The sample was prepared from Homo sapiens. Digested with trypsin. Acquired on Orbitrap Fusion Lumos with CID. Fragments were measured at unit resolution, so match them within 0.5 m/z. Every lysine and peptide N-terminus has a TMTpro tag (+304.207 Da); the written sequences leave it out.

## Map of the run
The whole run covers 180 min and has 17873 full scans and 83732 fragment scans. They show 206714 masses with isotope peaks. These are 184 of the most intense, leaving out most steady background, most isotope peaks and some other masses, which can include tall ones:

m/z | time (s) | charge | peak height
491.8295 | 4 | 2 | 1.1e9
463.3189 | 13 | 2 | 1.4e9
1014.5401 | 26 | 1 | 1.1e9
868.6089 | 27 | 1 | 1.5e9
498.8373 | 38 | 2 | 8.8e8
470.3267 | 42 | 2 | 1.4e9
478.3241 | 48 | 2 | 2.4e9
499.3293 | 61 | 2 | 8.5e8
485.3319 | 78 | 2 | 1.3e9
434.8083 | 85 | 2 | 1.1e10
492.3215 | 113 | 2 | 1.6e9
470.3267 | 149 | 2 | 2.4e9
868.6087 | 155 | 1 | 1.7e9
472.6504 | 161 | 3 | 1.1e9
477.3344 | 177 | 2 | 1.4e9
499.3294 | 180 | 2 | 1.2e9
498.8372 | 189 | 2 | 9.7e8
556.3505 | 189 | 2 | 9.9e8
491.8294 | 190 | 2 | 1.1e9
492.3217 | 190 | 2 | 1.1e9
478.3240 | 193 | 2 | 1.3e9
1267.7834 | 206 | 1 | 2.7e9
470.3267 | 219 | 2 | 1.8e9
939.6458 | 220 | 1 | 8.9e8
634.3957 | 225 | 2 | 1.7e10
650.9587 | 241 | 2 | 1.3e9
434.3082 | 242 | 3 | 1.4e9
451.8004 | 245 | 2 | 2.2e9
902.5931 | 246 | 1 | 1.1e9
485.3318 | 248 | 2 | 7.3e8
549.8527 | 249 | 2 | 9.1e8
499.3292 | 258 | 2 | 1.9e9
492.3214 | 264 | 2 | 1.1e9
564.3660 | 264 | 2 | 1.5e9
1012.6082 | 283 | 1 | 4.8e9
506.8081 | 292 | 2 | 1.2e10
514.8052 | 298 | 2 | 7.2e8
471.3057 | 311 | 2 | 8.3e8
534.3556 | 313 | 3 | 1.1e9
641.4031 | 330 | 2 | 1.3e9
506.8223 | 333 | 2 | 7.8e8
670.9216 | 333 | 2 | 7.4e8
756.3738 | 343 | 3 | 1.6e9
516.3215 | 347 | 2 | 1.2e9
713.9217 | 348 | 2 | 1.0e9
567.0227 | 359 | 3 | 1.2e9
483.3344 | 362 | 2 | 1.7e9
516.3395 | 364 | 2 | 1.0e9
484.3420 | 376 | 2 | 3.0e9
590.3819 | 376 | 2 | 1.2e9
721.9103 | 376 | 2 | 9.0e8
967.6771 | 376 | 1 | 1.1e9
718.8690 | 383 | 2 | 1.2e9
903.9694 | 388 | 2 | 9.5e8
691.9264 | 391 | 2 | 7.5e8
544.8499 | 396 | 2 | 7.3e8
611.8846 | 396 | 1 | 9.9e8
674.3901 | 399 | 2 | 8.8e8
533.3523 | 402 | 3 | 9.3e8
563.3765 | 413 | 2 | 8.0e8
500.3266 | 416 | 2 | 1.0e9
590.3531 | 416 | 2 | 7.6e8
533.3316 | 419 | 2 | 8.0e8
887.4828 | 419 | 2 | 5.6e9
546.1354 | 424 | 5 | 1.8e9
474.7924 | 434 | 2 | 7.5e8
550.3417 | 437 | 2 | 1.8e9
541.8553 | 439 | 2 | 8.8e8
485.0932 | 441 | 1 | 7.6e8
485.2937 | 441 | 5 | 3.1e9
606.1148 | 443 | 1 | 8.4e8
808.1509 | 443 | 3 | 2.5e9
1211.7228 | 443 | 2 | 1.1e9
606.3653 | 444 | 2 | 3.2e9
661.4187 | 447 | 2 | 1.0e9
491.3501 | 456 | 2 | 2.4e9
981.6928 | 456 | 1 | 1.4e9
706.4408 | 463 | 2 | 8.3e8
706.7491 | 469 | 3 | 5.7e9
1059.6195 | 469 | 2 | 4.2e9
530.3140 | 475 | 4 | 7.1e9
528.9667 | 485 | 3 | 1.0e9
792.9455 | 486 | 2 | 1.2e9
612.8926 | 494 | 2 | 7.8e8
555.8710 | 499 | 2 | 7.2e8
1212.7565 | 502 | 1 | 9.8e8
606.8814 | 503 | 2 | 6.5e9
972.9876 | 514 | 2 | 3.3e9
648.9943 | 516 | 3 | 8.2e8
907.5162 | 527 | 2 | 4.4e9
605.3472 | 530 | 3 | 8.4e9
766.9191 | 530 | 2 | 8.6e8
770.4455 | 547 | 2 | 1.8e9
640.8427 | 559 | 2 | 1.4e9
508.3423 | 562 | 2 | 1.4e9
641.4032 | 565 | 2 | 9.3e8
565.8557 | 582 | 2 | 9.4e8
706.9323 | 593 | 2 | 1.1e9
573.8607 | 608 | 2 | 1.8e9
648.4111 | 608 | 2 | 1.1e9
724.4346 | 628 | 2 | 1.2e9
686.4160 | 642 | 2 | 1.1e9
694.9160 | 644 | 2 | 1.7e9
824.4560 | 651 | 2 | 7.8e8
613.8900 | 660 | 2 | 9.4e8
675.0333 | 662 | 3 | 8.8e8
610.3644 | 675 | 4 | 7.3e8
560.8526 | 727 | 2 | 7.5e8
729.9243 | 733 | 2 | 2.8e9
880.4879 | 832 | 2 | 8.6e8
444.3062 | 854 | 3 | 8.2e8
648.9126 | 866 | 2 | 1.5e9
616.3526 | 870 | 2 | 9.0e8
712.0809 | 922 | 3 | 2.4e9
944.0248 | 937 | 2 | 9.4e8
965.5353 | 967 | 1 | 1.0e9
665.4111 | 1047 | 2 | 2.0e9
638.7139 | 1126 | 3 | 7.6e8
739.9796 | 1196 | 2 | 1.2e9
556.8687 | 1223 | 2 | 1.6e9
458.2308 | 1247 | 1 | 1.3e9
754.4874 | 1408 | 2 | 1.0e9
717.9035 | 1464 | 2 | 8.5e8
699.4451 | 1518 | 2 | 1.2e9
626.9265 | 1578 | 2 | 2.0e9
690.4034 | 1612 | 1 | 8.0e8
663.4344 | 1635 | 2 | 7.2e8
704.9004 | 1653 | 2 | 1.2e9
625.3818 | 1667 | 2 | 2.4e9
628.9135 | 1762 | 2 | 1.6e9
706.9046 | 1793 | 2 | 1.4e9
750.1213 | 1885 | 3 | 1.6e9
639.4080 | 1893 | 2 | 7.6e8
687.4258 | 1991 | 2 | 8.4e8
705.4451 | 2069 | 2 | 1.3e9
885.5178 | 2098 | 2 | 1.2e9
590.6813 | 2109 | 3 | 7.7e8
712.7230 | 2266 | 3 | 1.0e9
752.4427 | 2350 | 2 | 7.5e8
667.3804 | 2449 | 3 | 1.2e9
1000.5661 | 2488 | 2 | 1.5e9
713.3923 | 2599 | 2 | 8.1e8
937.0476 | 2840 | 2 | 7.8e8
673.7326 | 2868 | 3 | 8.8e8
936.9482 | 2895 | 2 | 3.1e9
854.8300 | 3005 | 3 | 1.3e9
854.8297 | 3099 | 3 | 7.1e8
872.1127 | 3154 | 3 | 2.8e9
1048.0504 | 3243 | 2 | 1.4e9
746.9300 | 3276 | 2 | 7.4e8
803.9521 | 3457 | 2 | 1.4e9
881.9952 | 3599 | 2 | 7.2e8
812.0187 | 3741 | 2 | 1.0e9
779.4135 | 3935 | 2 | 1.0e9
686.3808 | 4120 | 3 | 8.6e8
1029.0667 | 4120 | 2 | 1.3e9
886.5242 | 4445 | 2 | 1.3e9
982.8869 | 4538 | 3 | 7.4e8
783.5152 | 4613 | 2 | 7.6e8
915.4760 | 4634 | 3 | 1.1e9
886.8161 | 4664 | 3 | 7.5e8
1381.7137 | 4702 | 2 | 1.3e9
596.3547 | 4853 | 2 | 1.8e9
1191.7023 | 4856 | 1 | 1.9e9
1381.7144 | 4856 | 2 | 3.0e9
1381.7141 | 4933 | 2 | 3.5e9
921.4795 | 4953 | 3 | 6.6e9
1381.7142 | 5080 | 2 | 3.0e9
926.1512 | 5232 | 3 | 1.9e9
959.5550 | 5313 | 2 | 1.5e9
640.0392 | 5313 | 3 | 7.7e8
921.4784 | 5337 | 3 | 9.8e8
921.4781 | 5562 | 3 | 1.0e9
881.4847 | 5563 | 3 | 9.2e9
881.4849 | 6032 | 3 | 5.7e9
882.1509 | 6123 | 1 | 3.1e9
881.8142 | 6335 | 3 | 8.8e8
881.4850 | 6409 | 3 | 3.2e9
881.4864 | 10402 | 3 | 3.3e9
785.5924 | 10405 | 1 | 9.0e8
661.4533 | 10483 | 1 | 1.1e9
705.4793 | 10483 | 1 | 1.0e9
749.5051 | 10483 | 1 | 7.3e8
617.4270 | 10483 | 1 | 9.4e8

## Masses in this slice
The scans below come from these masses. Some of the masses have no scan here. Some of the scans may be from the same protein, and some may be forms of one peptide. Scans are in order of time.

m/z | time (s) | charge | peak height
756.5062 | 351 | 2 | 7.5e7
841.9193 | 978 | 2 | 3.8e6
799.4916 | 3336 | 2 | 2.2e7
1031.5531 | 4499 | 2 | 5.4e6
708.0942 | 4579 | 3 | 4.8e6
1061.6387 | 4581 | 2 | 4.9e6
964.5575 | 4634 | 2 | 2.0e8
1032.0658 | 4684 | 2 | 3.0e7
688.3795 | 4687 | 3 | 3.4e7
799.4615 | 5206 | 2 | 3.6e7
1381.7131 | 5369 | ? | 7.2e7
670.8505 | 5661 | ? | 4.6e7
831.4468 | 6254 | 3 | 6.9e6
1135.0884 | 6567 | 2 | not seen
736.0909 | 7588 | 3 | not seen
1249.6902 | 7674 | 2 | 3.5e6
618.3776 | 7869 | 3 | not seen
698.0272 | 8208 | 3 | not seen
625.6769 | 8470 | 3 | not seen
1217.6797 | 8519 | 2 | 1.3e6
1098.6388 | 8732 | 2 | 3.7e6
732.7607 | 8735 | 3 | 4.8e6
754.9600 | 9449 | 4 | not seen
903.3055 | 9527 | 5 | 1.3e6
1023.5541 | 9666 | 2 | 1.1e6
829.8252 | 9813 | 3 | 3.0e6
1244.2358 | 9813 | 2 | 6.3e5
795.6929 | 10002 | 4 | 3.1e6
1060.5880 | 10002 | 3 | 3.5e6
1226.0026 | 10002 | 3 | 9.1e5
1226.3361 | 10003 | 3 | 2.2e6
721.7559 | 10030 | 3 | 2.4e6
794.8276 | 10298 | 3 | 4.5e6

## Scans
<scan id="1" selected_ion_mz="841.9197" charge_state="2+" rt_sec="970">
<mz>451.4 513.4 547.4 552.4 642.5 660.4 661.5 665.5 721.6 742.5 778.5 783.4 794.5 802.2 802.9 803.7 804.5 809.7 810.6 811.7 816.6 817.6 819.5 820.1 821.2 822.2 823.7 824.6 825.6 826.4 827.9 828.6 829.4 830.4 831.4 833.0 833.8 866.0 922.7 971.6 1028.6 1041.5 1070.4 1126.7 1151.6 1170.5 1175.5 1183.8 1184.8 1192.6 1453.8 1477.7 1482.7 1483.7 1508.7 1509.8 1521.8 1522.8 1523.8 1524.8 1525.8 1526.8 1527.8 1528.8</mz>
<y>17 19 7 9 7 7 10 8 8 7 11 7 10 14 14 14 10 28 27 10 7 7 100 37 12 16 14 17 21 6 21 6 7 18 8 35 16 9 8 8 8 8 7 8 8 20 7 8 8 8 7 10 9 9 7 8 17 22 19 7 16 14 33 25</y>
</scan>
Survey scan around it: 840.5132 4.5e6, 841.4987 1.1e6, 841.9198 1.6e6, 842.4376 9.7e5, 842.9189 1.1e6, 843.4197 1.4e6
Candidates, best first: {"WYEEEEPQLR": "fairly high, 90%"}
Protein: Nucleoside diphosphate kinase 6 (NME6, O75414)
Peak annotations: y4 (513.4), y5 (642.5), b3 (783.4), prec-H2O^2+ (833.0), b5 (1041.5), b6 (1170.5), y9-NH3 (1175.5), y9 (1192.6), b9 (1508.7), b9 iso1 (1509.8)

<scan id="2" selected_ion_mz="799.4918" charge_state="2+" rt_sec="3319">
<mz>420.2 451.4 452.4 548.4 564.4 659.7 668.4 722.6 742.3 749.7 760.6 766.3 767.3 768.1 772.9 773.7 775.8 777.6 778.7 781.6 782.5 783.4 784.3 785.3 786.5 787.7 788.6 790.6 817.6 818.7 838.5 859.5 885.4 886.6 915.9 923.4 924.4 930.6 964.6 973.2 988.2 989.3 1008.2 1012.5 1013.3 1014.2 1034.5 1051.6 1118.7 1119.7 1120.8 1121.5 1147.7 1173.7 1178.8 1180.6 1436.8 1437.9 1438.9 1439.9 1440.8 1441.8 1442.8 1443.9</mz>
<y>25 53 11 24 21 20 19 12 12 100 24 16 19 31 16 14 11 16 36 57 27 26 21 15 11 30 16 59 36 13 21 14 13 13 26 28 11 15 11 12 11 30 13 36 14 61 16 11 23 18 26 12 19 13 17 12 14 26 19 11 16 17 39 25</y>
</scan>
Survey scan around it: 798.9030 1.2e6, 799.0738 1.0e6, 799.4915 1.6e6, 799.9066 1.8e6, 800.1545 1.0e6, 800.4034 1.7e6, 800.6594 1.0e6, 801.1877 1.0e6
Candidates, best first: {"DTFLGPVLK": "high, 99%"}
Protein: Nucleolar complex protein 2 homolog (NOC2L, Q9Y3T9)
Peak annotations: b1 (420.2), y1 (451.4), y1 iso1 (452.4), y2 (564.4), b3 (668.4), y4 (760.6), b4 (781.6), b4 iso1 (782.5), prec-H2O^2+ (790.6), y5 (817.6), y5 iso1 (818.7), b5 (838.5), y6 (930.6), b7 (1034.5), b8 (1147.7), y8 (1178.8)

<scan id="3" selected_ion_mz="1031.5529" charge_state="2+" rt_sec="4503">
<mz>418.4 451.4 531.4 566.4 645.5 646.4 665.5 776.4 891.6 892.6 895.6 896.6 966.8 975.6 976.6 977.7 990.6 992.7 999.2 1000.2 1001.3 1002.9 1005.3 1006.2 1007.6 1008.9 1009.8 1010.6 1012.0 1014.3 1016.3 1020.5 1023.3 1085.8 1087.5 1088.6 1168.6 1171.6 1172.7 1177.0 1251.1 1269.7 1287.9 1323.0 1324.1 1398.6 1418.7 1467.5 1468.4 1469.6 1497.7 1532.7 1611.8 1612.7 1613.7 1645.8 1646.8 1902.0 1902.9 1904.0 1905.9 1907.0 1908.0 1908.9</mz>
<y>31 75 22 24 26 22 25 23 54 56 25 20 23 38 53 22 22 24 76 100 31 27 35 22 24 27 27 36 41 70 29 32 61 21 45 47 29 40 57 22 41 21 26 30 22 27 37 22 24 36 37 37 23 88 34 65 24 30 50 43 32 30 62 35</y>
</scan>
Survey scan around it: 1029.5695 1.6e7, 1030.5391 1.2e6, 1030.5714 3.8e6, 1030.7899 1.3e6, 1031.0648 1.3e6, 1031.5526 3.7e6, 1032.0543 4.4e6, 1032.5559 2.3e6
Candidates, best first: {"ILNMDFETEVDK": "high, 99%"}
Protein: Probable ATP-dependent RNA helicase DDX47 (DDX47, Q9H0S4)
Peak annotations: b1 (418.4), y1 (451.4), b2 (531.4), y2 (566.4), b3 (645.5), y3 (665.5), b4 (776.4), b5 (891.6), y5 (895.6), y6-NH3 (1007.6), b6-H2O (1020.5), y7 (1171.6), y8-NH3 (1269.7), b11 (1611.8)

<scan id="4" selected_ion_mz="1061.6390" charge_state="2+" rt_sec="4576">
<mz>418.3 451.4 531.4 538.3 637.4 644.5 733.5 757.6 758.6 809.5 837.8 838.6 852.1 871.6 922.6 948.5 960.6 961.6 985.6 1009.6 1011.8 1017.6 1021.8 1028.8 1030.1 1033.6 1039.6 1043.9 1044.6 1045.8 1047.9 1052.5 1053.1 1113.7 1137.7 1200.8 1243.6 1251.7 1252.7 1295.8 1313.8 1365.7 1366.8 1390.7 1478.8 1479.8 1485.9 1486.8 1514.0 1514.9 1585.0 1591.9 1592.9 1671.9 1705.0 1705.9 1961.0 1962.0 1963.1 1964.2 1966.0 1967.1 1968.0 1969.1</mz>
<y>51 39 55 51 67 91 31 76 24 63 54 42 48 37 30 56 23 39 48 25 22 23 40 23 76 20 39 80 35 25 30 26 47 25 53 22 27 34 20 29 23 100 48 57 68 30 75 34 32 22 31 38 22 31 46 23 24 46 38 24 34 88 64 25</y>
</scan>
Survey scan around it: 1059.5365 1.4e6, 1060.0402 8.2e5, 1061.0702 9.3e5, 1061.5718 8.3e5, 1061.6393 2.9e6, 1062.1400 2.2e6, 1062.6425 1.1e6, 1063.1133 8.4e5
Candidates, best first: {"LLLINNAGSLGDVSK": "high, 99%"}
Protein: Sepiapterin reductase (SPR, P35270)
Peak annotations: b1 (418.3), y1 (451.4), b2 (531.4), y2 (538.3), y3 (637.4), b3 (644.5), b4 (757.6), b4 iso1 (758.6), y5 (809.5), b5 (871.6), y6 (922.6), b6 (985.6), y7 (1009.6), prec-H2O^2+ (1052.5), b8 (1113.7), y9 (1137.7), b9 (1200.8), y10 (1251.7), y10 iso1 (1252.7), b10-H2O (1295.8), b10 (1313.8), y11 (1365.7), y11 iso1 (1366.8), y12 (1478.8), y12 iso1 (1479.8), b12 (1485.9), b12 iso1 (1486.8), b13 (1585.0), y13 (1591.9), y13 iso1 (1592.9), b14 (1671.9), y14 (1705.0), y14 iso1 (1705.9)

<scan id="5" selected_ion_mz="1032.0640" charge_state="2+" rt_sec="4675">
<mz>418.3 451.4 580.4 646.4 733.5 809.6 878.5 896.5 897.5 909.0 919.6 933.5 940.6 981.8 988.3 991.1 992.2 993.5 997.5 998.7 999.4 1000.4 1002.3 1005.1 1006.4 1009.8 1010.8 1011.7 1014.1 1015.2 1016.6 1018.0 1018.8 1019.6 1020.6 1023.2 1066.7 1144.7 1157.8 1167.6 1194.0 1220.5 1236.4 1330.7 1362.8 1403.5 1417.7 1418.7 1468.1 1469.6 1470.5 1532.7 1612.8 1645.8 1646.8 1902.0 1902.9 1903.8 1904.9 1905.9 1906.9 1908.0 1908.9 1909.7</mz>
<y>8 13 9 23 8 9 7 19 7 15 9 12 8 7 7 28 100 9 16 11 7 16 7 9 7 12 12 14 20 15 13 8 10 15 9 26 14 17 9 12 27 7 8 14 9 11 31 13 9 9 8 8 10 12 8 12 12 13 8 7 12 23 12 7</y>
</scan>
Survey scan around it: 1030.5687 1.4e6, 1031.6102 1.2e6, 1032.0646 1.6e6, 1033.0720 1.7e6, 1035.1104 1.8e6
Candidates, best first: {"LLDSWFTSTQEK": "high, 99%"}
Protein: Protein jagunal homolog 1 (JAGN1, Q8N5M9)
Peak annotations: b1 (418.3), y1 (451.4), y2 (580.4), b3 (646.4), b4 (733.5), y4 (809.6), y5-H2O (878.5), y5 (896.5), y5 iso1 (897.5), b5 (919.6), y6 (997.5), prec-H2O^2+ (1023.2), b6 (1066.7), y7 (1144.7), b7 (1167.6), y8 (1330.7), y9 (1417.7), y9 iso1 (1418.7), y10 (1532.7), b11 (1612.8), y11 (1645.8), y11 iso1 (1646.8)

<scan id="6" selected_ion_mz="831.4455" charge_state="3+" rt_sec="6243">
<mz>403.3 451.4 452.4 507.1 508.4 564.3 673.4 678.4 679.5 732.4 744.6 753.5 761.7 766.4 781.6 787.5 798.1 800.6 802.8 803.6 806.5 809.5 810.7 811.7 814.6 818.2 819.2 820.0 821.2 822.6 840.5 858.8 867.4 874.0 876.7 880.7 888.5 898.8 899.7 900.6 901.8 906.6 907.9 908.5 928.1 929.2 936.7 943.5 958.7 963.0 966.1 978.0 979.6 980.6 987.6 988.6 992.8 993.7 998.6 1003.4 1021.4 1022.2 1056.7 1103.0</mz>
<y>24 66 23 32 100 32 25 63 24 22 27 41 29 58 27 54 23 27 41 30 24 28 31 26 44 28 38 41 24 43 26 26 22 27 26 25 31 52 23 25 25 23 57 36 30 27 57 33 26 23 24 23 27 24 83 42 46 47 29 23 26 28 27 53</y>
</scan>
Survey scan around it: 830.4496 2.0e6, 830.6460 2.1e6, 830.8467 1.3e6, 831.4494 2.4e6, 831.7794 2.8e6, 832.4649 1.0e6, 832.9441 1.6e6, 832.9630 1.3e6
Candidates, best first: {"FSPGFFPGTGDVSDVGLGK": "high, 99%"}
Protein: Histone deacetylase 8 (HDAC8, Q9BY41)
Peak annotations: y1 (451.4), y2 (508.4), y4 (678.4), y4 iso1 (679.5), y13^2+ (753.5), b5 (840.5), b14^2+ (858.8), y15^2+ (900.6), b15^2+ (907.9), b16^2+ (936.7), y17^2+ (978.0), y7 (979.6), b6 (987.6), b6 iso1 (988.6), y18^2+ or b18^2+ (1021.4)

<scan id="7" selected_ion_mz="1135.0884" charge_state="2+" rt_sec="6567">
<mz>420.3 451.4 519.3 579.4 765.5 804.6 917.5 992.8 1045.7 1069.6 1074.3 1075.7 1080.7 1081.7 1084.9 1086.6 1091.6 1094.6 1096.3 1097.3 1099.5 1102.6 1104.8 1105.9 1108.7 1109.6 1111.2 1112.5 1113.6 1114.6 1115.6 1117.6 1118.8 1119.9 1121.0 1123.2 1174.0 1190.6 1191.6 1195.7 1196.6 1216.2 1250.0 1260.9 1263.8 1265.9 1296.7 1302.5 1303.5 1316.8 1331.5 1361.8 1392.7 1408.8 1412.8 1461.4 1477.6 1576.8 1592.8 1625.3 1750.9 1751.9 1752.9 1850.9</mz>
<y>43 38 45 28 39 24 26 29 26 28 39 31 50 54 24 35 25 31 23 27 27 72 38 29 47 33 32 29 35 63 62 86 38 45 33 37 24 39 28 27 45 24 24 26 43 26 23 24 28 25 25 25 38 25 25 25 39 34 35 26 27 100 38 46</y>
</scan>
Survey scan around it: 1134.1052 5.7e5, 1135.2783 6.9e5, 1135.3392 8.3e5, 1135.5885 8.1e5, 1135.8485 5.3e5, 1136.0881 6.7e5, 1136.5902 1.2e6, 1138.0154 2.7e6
Candidates, best first: {"DVPLETDDLTTWLYQR": "fairly high, 90%"}
Protein: Acyl-CoA:lysophosphatidylglycerol acyltransferase 1 (LPGAT1, Q92604)
Peak annotations: b1 (420.3), b2 (519.3), y4 (579.4), y5 (765.5), y8 (1080.7), y9 (1195.7), y14 (1750.9)

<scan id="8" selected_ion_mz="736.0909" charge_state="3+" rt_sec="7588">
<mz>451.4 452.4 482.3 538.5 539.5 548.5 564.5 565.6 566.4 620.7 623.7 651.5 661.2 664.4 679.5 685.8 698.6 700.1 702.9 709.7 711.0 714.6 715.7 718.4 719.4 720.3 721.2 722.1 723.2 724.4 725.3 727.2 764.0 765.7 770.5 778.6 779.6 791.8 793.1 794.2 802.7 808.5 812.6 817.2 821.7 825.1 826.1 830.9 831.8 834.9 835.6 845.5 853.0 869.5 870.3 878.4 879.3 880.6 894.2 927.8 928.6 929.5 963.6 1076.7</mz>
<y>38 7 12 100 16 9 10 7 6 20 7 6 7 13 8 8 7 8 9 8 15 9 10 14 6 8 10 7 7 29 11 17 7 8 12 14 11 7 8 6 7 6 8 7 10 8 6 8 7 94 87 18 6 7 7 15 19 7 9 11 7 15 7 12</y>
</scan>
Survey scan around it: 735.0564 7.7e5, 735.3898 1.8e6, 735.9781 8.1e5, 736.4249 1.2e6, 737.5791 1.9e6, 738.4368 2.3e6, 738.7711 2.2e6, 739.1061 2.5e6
Candidates, best first: {"LFVIDALYSDNISK": "high, 99%"}
Protein: Complex I assembly factor TMEM126B, mitochondrial (TMEM126B, Q8IUX1)
Peak annotations: y1 (451.4), y1 iso1 (452.4), y2 (538.5), y2 iso1 (539.5), b8^2+ (620.7), y3 (651.5), b3 (664.4), y10^2+ (715.7), y4 (765.7), b11^2+ (778.6), y12^2+ (821.7), b12^2+ (834.9), b13^2+ (878.4), y5 (880.6), b6 (963.6), b7 (1076.7)

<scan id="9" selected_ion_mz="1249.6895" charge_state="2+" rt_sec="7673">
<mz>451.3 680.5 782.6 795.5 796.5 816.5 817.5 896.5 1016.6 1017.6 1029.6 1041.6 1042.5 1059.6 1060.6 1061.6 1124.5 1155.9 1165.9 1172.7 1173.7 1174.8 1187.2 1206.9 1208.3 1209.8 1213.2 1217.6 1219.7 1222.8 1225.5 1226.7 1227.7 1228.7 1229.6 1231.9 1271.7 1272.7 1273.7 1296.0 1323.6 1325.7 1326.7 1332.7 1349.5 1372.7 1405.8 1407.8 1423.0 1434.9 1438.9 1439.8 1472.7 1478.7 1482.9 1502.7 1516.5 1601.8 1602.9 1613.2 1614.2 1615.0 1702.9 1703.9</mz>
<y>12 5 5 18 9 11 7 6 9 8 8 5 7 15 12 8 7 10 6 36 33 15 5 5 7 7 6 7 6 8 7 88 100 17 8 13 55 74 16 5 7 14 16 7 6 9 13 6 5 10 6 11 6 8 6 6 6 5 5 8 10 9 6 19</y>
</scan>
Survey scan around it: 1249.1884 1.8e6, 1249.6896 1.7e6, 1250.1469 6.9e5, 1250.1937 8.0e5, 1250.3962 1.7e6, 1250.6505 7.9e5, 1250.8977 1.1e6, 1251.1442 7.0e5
Candidates, best first: {"EVFDTYLVPISISYDK as its M+1 isotope": "high, 99%"}
Protein: Dihydroxyacetone phosphate acyltransferase (GNPAT, O15228)
Peak annotations: y1 (451.3), b3 (680.5), b4 (795.5), b4 iso1 (796.5), y4 (816.5), y4 iso1 (817.5), b5 (896.5), y6 (1016.6), b6-H2O (1041.6), b6-NH3 (1042.5), b6 (1059.6), b6 iso1 (1060.6), b7 (1172.7), b7 iso1 (1173.7), y8-NH3 (1209.8), y8 (1226.7), b8 (1271.7), y9 (1325.7), y10 (1438.9), y11 (1601.8), y11 iso1 (1602.9), y12 (1702.9)

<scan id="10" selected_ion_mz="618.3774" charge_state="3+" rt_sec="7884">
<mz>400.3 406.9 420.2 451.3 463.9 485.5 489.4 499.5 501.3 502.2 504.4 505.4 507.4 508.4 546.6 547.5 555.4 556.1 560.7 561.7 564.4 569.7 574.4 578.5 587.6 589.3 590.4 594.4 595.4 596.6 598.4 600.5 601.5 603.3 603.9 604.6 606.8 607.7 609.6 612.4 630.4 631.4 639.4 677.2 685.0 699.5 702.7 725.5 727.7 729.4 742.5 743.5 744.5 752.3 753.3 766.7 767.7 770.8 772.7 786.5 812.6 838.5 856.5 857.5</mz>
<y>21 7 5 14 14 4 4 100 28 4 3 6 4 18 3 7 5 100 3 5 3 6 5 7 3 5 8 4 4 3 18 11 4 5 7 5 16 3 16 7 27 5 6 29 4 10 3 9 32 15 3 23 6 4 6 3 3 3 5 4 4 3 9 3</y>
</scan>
Candidates, best first: {"ALPILNALLETPQR": "high, 99%"}
Protein: Probable ATP-dependent RNA helicase DDX47 (DDX47, Q9H0S4)
Peak annotations: y3 (400.3), b2 (489.4), b7^2+ (499.5), y4 (501.3), y4 iso1 (502.2), b8^2+ (556.1), y5 (630.4), y5 iso1 (631.4), b10^2+ (677.2), b4 (699.5), y6-H2O (725.5), b11^2+ (727.7), y6 (743.5), y6 iso1 (744.5), b5 (812.6), y7 (856.5), y7 iso1 (857.5)

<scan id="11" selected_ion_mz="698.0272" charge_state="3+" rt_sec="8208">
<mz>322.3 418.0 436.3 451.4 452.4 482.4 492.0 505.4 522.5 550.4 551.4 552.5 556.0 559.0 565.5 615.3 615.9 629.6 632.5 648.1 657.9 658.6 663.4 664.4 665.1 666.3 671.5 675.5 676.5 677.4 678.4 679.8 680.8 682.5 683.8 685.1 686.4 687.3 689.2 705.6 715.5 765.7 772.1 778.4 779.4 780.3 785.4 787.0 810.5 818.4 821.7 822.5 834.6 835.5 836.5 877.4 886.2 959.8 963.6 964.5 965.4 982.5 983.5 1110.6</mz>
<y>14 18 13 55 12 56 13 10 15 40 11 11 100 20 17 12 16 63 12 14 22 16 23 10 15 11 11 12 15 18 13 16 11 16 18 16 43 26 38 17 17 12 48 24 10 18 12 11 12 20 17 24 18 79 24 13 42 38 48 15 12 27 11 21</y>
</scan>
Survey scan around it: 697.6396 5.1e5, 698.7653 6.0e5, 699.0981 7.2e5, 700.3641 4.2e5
Candidates, best first: {"TVSIEEFFGDLNNFR": "high, 99%"}
Protein: Protein diaphanous homolog 2 (DIAPH2, O60879)
Peak annotations: y2 (322.3), y3 (436.3), y8^2+ (492.0), b2 (505.4), y4 (550.4), y4 iso1 (551.4), b7^2+ (556.0), y9^2+ (565.5), b8^2+ (629.6), b9^2+ (657.9), y5 (663.4), y5 iso1 (664.4), b4 (705.6), b10^2+ (715.5), b11^2+ (772.1), y6 (778.4), y6 iso1 (779.4), b5 (834.6), y7 (835.5), y7 iso1 (836.5), b13^2+ (886.2), b14^2+ (959.8), b6 (963.6), b6 iso1 (964.5), y8 (982.5), y8 iso1 (983.5), b7 (1110.6)

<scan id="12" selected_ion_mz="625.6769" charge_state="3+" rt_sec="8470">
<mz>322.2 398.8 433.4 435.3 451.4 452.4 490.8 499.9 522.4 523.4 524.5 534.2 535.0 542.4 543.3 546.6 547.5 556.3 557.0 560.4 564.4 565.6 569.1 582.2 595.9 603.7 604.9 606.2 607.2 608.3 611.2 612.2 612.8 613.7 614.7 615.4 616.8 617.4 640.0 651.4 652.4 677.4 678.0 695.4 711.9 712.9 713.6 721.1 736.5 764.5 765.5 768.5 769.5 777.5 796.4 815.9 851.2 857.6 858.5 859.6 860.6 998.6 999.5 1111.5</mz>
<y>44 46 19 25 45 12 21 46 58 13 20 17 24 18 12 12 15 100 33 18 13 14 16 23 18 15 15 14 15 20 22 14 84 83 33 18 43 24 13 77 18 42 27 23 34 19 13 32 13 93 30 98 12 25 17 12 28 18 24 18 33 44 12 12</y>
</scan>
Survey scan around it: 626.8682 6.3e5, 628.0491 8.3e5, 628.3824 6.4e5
Candidates, best first: {"YNLTSDIIESIFR": "high, 99%"}
Protein: General transcription factor IIH subunit 1 (GTF2H1, P32780)
Peak annotations: y2 (322.2), y3 (435.3), b6-H2O^2+ (490.8), b6^2+ (499.9), y4 (522.4), y4 iso1 (523.4), b7-H2O^2+ (547.5), b7^2+ (556.3), b2-H2O (564.4), b8^2+ (612.8), y5 (651.4), y5 iso1 (652.4), b9^2+ (677.4), b3 (695.4), b10-H2O^2+ (711.9), b10^2+ (721.1), y6 (764.5), y6 iso1 (765.5), b11-H2O^2+ or a4 (768.5), b11^2+ (777.5), b4 (796.4), b12^2+ (851.2), b6 (998.6), b6 iso1 (999.5), b7 (1111.5)

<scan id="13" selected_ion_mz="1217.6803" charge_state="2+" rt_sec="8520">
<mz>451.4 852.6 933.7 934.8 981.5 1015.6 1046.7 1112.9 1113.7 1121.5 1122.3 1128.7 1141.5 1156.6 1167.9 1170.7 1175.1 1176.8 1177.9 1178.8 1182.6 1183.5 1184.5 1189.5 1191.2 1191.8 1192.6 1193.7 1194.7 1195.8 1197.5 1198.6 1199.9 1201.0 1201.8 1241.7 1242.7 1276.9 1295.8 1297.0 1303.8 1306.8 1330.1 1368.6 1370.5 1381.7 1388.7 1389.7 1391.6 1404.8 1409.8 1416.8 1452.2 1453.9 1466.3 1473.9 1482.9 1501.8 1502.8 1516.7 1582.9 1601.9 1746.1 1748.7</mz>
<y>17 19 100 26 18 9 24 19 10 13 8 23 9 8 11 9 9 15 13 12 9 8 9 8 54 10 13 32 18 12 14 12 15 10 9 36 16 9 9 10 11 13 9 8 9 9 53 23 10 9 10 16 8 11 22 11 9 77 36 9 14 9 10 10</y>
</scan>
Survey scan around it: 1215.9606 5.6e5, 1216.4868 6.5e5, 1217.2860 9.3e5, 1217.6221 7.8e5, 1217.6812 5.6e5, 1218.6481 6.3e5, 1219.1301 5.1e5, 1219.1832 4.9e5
Candidates, best first: {"DVFADEFIFLPGNTLK": "fairly high, 90%"}
Protein: Dihydroxyacetone phosphate acyltransferase (GNPAT, O15228)
Peak annotations: y1 (451.4), b5 (852.6), y6 (933.7), y6 iso1 (934.8), b6 (981.5), y7 (1046.7), b7 (1128.7), y8 (1193.7), y8 iso1 (1194.7), b8 (1241.7), b8 iso1 (1242.7), y9 (1306.8), b9 (1388.7), b9 iso1 (1389.7), y10 (1453.9), b10 (1501.8), b10 iso1 (1502.8), y11 (1582.9)

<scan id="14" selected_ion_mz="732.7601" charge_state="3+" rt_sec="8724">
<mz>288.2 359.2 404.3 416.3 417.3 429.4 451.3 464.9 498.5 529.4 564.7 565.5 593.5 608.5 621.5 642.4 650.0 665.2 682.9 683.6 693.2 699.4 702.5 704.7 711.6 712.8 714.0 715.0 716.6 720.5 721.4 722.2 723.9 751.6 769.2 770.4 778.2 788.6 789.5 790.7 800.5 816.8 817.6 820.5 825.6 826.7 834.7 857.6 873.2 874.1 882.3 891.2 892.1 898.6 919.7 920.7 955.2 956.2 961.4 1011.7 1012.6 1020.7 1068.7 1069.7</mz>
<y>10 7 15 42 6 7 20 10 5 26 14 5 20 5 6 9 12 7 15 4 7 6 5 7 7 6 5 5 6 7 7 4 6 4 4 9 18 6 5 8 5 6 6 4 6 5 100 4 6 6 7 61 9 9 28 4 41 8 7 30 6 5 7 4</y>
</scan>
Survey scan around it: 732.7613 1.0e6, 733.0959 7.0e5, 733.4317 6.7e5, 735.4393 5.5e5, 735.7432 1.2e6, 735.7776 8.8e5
Candidates, best first: {"VPADLGAEAGLQQLLGALR": "high, 99%"}
Protein: Sepiapterin reductase (SPR, P35270)
Peak annotations: y2 (288.2), y3 (359.2), b1 (404.3), y4 (416.3), y4 iso1 (417.3), b7^2+ (464.9), y5 (529.4), b9^2+ (564.7), b10^2+ (593.5), y6 (642.4), b11^2+ (650.0), y7 (770.4), b13^2+ (778.2), b5 (800.5), b14^2+ (834.7), b6 (857.6), b15^2+ (891.2), y8 (898.6), b16^2+ (919.7), b17^2+ (955.2), b18^2+ or y9 (1011.7), y10 (1068.7), y10 iso1 (1069.7)

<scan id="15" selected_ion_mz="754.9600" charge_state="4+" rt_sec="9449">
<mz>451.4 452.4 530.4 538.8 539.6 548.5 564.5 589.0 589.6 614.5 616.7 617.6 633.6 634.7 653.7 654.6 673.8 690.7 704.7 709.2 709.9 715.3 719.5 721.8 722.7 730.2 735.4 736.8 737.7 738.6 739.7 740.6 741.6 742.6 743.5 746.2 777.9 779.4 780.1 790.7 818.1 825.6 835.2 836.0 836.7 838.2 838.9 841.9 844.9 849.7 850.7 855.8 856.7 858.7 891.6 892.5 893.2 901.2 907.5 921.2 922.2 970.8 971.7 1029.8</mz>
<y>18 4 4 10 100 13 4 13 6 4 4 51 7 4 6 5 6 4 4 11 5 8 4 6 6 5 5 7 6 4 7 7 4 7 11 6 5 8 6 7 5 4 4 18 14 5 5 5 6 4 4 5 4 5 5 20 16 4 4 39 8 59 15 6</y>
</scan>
Candidates, best first: {"ILEETLYVYELLGVPKPK": "high, 99%"}
Protein: Dihydroxyacetone phosphate acyltransferase (GNPAT, O15228)
Peak annotations: y1 (451.4), y1 iso1 (452.4), y4^2+ (539.6), y2 (548.5), y5^2+ (589.0), y6^2+ or y11^3+ (617.6), b9^2+ (715.3), y14^3+ (743.5), b11^2+ (836.0), b12^2+ (892.5), b13^2+ (921.2), b14^2+ (970.8)

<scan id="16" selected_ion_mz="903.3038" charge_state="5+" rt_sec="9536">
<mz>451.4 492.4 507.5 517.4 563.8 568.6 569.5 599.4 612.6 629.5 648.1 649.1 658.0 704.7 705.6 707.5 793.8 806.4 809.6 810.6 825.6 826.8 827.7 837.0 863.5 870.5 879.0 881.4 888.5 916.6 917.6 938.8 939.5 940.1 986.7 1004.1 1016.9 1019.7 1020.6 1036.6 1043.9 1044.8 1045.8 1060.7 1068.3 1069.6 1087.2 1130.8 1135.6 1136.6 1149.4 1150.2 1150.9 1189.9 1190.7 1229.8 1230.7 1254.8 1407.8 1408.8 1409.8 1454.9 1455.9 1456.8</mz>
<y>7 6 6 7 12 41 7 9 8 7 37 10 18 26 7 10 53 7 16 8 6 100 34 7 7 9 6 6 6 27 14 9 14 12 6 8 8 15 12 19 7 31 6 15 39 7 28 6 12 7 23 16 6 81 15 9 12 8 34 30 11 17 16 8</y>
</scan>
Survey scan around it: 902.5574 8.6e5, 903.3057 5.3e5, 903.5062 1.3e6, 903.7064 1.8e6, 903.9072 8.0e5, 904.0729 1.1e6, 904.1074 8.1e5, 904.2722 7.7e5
Candidates, best first: {"QLGGQQPPLALPPPPPLPLPLPLPQPPPPQPPADEQPEPR": "low, 60%"}
Protein: Choline kinase alpha (CHKA, P35790), if the peptide is right
Peak annotations: y10^2+ (568.6), b10^2+ (648.1), y15^2+ (826.8), y7 (870.5), b6 (916.6), b6 iso1 (917.6), y10 (1135.6), y10 iso1 (1136.6), y21^2+ (1149.4), b11 or y26^2+ (1407.8)

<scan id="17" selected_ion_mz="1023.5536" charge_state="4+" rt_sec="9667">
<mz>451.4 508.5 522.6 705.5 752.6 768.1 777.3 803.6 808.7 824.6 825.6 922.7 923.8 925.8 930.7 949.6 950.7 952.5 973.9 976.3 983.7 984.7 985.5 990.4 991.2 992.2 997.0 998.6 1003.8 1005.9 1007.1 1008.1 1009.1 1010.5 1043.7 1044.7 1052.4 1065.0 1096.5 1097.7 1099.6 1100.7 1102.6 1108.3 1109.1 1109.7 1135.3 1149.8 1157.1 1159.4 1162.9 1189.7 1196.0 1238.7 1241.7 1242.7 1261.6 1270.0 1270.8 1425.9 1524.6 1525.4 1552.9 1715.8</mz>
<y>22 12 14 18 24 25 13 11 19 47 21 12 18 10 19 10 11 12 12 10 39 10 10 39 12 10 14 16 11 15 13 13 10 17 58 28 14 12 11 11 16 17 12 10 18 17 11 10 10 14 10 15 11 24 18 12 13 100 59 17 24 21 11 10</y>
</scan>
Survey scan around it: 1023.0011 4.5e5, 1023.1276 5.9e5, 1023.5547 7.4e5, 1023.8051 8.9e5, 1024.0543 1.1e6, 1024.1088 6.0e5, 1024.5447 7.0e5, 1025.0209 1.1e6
Candidates, best first: {"LSSLPQIPTPTLPPPPSETDFMLQVFQPSPSLAPR as its M+1 isotope": "low, 55%"}
Protein: RING finger protein 214 (RNF214, Q8ND24), if the peptide is right
Peak annotations: b4 (705.5), y8 (824.6), y8 iso1 (825.6), b6 (930.7), y9 (952.5), b7 (1043.7), b7 iso1 (1044.7), y10 (1099.6), b9 (1241.7), b9 iso1 (1242.7), y23^2+ (1270.0), y28^2+ (1524.6), b12 (1552.9)

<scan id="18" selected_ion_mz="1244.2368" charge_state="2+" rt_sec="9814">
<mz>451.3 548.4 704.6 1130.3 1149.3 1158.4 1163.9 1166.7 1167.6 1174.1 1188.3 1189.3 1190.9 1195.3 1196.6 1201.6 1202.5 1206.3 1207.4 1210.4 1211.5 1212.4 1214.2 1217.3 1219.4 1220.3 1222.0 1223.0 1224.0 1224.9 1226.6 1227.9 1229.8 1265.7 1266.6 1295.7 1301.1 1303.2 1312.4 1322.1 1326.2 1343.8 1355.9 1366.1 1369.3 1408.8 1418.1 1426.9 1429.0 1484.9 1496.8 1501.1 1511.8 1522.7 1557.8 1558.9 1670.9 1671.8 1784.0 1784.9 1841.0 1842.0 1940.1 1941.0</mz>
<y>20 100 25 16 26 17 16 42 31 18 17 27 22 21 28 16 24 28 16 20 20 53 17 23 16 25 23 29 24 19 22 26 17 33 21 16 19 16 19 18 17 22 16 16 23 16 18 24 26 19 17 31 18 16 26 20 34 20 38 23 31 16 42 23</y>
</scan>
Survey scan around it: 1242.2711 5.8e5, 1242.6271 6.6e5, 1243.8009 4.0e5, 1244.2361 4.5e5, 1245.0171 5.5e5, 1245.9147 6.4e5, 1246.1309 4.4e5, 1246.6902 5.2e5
Candidates, best first: {"ILEETLYVYELLGVPK": "high, 99%"}
Protein: Dihydroxyacetone phosphate acyltransferase (GNPAT, O15228)
Peak annotations: y1 (451.3), y2 (548.4), y4 (704.6), b7 (1166.7), b7 iso1 (1167.6), b8 (1265.7), b8 iso1 (1266.6), y10 (1484.9), b10 (1557.8), b10 iso1 (1558.9), b11 (1670.9), b11 iso1 (1671.8), b12 (1784.0), b12 iso1 (1784.9), b13 (1841.0), b13 iso1 (1842.0), b14 (1940.1), b14 iso1 (1941.0)

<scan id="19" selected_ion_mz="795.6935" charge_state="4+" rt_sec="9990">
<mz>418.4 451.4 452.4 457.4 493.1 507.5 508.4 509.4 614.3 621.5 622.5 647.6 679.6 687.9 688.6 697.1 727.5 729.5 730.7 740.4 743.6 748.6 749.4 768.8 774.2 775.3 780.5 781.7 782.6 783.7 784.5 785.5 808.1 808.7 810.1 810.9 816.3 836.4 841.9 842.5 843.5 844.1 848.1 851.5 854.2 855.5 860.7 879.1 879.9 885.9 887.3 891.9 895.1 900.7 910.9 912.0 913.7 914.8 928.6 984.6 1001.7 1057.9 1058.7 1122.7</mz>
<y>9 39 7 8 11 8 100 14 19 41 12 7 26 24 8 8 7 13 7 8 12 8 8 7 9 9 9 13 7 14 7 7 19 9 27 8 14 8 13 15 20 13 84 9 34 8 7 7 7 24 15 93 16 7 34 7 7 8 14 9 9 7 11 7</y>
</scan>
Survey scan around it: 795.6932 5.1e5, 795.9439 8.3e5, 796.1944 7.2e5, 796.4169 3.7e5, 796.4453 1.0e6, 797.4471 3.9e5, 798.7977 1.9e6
Candidates, best first: {"LPLTALAQNMQEASTQLEDSLLGK": "fairly high, 90%"}
Protein: Rho GTPase-activating protein 17 (ARHGAP17, Q68EM7)
Peak annotations: b1 (418.4), y1 (451.4), y1 iso1 (452.4), y2 (508.4), y2 iso1 (509.4), y3 (621.5), y3 iso1 (622.5), b4 (729.5), b4 iso1 (730.7), y12^2+ (783.7), b12^2+ (808.1), b13^2+ (843.5), y13^2+ (848.1), b14^2+ (887.3), b6 (913.7), b15-H2O^2+ (928.6), b7 (984.6), b16^2+ (1001.7), b18^2+ (1122.7)

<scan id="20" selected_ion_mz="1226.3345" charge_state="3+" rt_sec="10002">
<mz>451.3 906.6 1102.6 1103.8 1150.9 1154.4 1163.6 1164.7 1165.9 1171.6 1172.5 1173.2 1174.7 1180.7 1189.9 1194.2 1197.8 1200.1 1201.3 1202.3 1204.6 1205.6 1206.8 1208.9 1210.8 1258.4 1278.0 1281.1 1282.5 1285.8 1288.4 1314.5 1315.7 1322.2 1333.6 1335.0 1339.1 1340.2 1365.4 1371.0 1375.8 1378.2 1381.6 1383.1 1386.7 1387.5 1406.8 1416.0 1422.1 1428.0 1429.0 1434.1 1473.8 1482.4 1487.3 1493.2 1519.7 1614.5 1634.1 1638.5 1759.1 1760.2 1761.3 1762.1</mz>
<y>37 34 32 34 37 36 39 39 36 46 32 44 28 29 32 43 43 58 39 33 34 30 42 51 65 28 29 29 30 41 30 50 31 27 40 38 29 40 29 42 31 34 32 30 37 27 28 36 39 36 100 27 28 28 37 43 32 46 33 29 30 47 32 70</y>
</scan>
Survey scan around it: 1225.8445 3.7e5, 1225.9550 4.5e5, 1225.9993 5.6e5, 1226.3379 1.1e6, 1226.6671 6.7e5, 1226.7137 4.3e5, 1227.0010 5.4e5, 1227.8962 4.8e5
Candidates, best first: {"VSLTSNPVSWVNN[Deamidated]FGHEGLGLLLDELEK": "very low, 30%", "VSLTSNPVSWVN[Deamidated]NFGHEGLGLLLDELEK": "very low, 30%"}
Positional isomers that this scan does not fully resolve.
Protein: Protein diaphanous homolog 2 (DIAPH2, O60879), if the peptide is right
Peak annotations, assuming the first: y1 (451.3), b6 (906.6), y7 (1163.6), y20^2+ (1288.4), b22^2+ (1314.5), y9 (1333.6), b23^2+ (1371.0), b10 (1375.8), y22^2+ (1386.7), y23-H2O^2+ (1434.1), b25^2+ (1493.2)

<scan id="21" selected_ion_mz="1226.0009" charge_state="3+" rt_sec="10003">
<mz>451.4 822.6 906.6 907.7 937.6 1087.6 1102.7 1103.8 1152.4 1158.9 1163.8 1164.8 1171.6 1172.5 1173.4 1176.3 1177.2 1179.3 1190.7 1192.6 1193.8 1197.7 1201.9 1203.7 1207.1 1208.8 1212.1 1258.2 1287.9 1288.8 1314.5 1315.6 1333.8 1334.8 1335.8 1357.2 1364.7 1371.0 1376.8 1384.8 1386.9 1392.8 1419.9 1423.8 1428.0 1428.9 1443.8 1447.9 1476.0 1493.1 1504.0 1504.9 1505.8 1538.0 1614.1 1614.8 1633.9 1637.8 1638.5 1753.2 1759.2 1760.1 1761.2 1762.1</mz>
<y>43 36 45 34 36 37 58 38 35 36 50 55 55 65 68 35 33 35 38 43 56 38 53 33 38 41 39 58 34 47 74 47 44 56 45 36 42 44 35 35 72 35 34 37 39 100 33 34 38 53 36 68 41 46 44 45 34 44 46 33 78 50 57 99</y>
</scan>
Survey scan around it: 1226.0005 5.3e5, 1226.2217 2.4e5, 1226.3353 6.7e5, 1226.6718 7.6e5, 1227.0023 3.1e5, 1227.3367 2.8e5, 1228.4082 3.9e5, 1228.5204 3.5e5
Candidates, best first: {"VSLTSNPVSWVNNFGHEGLGLLLDELEK": "fairly high, 90%"}
Protein: Protein diaphanous homolog 2 (DIAPH2, O60879)
Peak annotations: y1 (451.4), y4 (822.6), b6 (906.6), y5 (937.6), b8 (1102.7), b8 iso1 (1103.8), y7 (1163.8), b19^2+ (1172.5), y20^2+ (1287.9), y9 (1333.8), b24^2+ (1428.0), y11 (1504.0)

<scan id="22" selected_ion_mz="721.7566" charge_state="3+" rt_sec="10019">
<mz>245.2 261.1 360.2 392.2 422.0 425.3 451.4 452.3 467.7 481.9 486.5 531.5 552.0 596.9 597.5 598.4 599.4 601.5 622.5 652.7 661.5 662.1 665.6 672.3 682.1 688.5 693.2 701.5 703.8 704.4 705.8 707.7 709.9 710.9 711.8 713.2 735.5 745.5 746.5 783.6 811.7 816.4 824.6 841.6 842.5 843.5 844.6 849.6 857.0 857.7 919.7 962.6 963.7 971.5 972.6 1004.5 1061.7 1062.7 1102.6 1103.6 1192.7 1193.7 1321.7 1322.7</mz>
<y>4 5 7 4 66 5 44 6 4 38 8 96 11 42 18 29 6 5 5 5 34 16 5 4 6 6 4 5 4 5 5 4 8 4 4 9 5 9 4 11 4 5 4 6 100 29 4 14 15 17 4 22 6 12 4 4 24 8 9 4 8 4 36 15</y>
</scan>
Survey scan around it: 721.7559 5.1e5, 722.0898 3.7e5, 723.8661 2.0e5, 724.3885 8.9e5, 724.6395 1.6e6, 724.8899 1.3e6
Candidates, best first: {"FGLLNIVMEPFFK": "high, 99%"}
Protein: Dihydroxyacetone phosphate acyltransferase (GNPAT, O15228)
Peak annotations: y4^2+ (422.0), y1 (451.4), b1 (452.3), b6^2+ (481.9), y5^2+ (486.5), b7^2+ (531.5), y6^2+ (552.0), b8^2+ (596.9), y2 (598.4), y2 iso1 (599.4), y7^2+ (601.5), b3 (622.5), b9^2+ (661.5), b10^2+ (709.9), b4 (735.5), y3 (745.5), y3 iso1 (746.5), b11^2+ (783.6), y4-H2O (824.6), y4 (842.5), y4 iso1 (843.5), b5 (849.6), b12^2+ or y12^2+ (857.0), b6 (962.6), b6 iso1 (963.7), y5 (971.5), y5 iso1 (972.6), b7 (1061.7), b7 iso1 (1062.7), y6 (1102.6), y6 iso1 (1103.6), b8 (1192.7), b8 iso1 (1193.7), b9 (1321.7), b9 iso1 (1322.7)

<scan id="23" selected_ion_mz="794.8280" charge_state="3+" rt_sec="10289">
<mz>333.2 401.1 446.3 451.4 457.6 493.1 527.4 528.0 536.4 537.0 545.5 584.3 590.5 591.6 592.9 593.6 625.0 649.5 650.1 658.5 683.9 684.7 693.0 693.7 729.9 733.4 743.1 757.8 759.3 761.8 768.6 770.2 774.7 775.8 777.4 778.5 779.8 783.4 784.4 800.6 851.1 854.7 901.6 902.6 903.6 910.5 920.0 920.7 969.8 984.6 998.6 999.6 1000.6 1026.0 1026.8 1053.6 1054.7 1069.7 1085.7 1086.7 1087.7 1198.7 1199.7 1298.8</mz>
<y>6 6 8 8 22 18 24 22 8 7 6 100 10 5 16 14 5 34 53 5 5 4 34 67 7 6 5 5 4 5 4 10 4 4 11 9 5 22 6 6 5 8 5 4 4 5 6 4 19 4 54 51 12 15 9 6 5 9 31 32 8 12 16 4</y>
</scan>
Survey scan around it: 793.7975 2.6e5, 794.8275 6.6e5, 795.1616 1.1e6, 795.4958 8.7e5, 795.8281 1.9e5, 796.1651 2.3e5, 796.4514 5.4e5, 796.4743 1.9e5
Candidates, best first: {"TLAPLLASLLSPGSVLVLSAR": "high, 99%"}
Protein: Sepiapterin reductase (SPR, P35270)
Peak annotations: y3 (333.2), y4 (446.3), y9^2+ (451.4), b6^2+ (457.6), b7^2+ (493.1), y5-H2O (527.4), b8^2+ (536.4), y5 (545.5), b3 (590.5), b9^2+ (592.9), b10^2+ (649.5), y6 (658.5), b11^2+ (693.0), b13^2+ (770.2), b5 (800.6), y9 (901.6), b7 (984.6), y10 (998.6), b18^2+ (1026.0), b8-H2O (1053.6), b19^2+ (1069.7), y11 (1085.7), y12 (1198.7)

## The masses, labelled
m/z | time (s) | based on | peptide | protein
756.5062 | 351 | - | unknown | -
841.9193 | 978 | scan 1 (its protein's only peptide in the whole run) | WYEEEEPQLR | NME6 (rests on one peptide)
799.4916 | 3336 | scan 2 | DTFLGPVLK | NOC2L
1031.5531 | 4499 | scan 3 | ILNMDFETEVDK | DDX47
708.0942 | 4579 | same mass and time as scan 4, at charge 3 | LLLINNAGSLGDVSK | SPR
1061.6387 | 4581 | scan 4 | LLLINNAGSLGDVSK | SPR
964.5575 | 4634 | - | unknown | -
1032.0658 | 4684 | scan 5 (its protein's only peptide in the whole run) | LLDSWFTSTQEK | JAGN1 (rests on one peptide)
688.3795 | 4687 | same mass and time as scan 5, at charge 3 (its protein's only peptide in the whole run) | LLDSWFTSTQEK | JAGN1 (rests on one peptide)
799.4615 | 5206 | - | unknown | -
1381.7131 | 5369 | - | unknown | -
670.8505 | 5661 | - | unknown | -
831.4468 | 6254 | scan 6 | FSPGFFPGTGDVSDVGLGK | HDAC8
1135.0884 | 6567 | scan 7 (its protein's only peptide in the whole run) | DVPLETDDLTTWLYQR | LPGAT1 (rests on one peptide)
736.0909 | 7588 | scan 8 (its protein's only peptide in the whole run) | LFVIDALYSDNISK | TMEM126B (rests on one peptide)
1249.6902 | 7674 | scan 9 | EVFDTYLVPISISYDK as its M+1 isotope | GNPAT
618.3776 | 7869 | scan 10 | ALPILNALLETPQR | DDX47
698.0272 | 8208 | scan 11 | TVSIEEFFGDLNNFR | DIAPH2
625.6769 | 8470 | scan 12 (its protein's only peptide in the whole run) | YNLTSDIIESIFR | GTF2H1 (rests on one peptide)
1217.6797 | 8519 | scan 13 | DVFADEFIFLPGNTLK | GNPAT
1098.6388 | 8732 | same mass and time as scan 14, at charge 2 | VPADLGAEAGLQQLLGALR | SPR
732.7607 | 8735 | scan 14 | VPADLGAEAGLQQLLGALR | SPR
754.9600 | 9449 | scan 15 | ILEETLYVYELLGVPKPK | GNPAT
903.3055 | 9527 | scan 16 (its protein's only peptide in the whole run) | QLGGQQPPLALPPPPPLPLPLPLPQPPPPQPPADEQPEPR (uncertain) | CHKA, if the peptide is right (rests on one peptide)
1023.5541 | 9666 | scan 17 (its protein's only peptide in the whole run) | LSSLPQIPTPTLPPPPSETDFMLQVFQPSPSLAPR as its M+1 isotope (uncertain) | RNF214, if the peptide is right (rests on one peptide)
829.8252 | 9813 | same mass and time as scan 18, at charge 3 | ILEETLYVYELLGVPK | GNPAT
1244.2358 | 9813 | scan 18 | ILEETLYVYELLGVPK | GNPAT
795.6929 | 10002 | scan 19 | LPLTALAQNMQEASTQLEDSLLGK | ARHGAP17
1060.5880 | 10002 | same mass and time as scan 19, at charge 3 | LPLTALAQNMQEASTQLEDSLLGK | ARHGAP17
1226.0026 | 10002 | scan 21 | VSLTSNPVSWVNNFGHEGLGLLLDELEK | DIAPH2
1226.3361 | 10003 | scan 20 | VSLTSNPVSWVNN[Deamidated]FGHEGLGLLLDELEK (only a guess) | DIAPH2, if the peptide is right
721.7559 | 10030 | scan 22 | FGLLNIVMEPFFK | GNPAT
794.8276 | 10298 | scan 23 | TLAPLLASLLSPGSVLVLSAR | SPR

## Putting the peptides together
- Scans 3 and 10: 2 peptides of Probable ATP-dependent RNA helicase DDX47 (DDX47, Q9H0S4). These scans cover residues 79-92 and 179-190 of its 455 residues.
- Scans 4, 14 and 23: 3 peptides of Sepiapterin reductase (SPR, P35270). These scans cover residues 22-42, 66-84 and 95-109 of its 261 residues.
- Scans 9, 13, 15, 18 and 22: 5 peptides of Dihydroxyacetone phosphate acyltransferase (GNPAT, O15228). These scans cover residues 257-269, 271-304 and 519-534 of its 680 residues.
- Scans 11 and 21: 2 peptides of Protein diaphanous homolog 2 (DIAPH2, O60879). These scans cover residues 188-215 and 985-999 of its 1101 residues. Scan 20 may belong here too.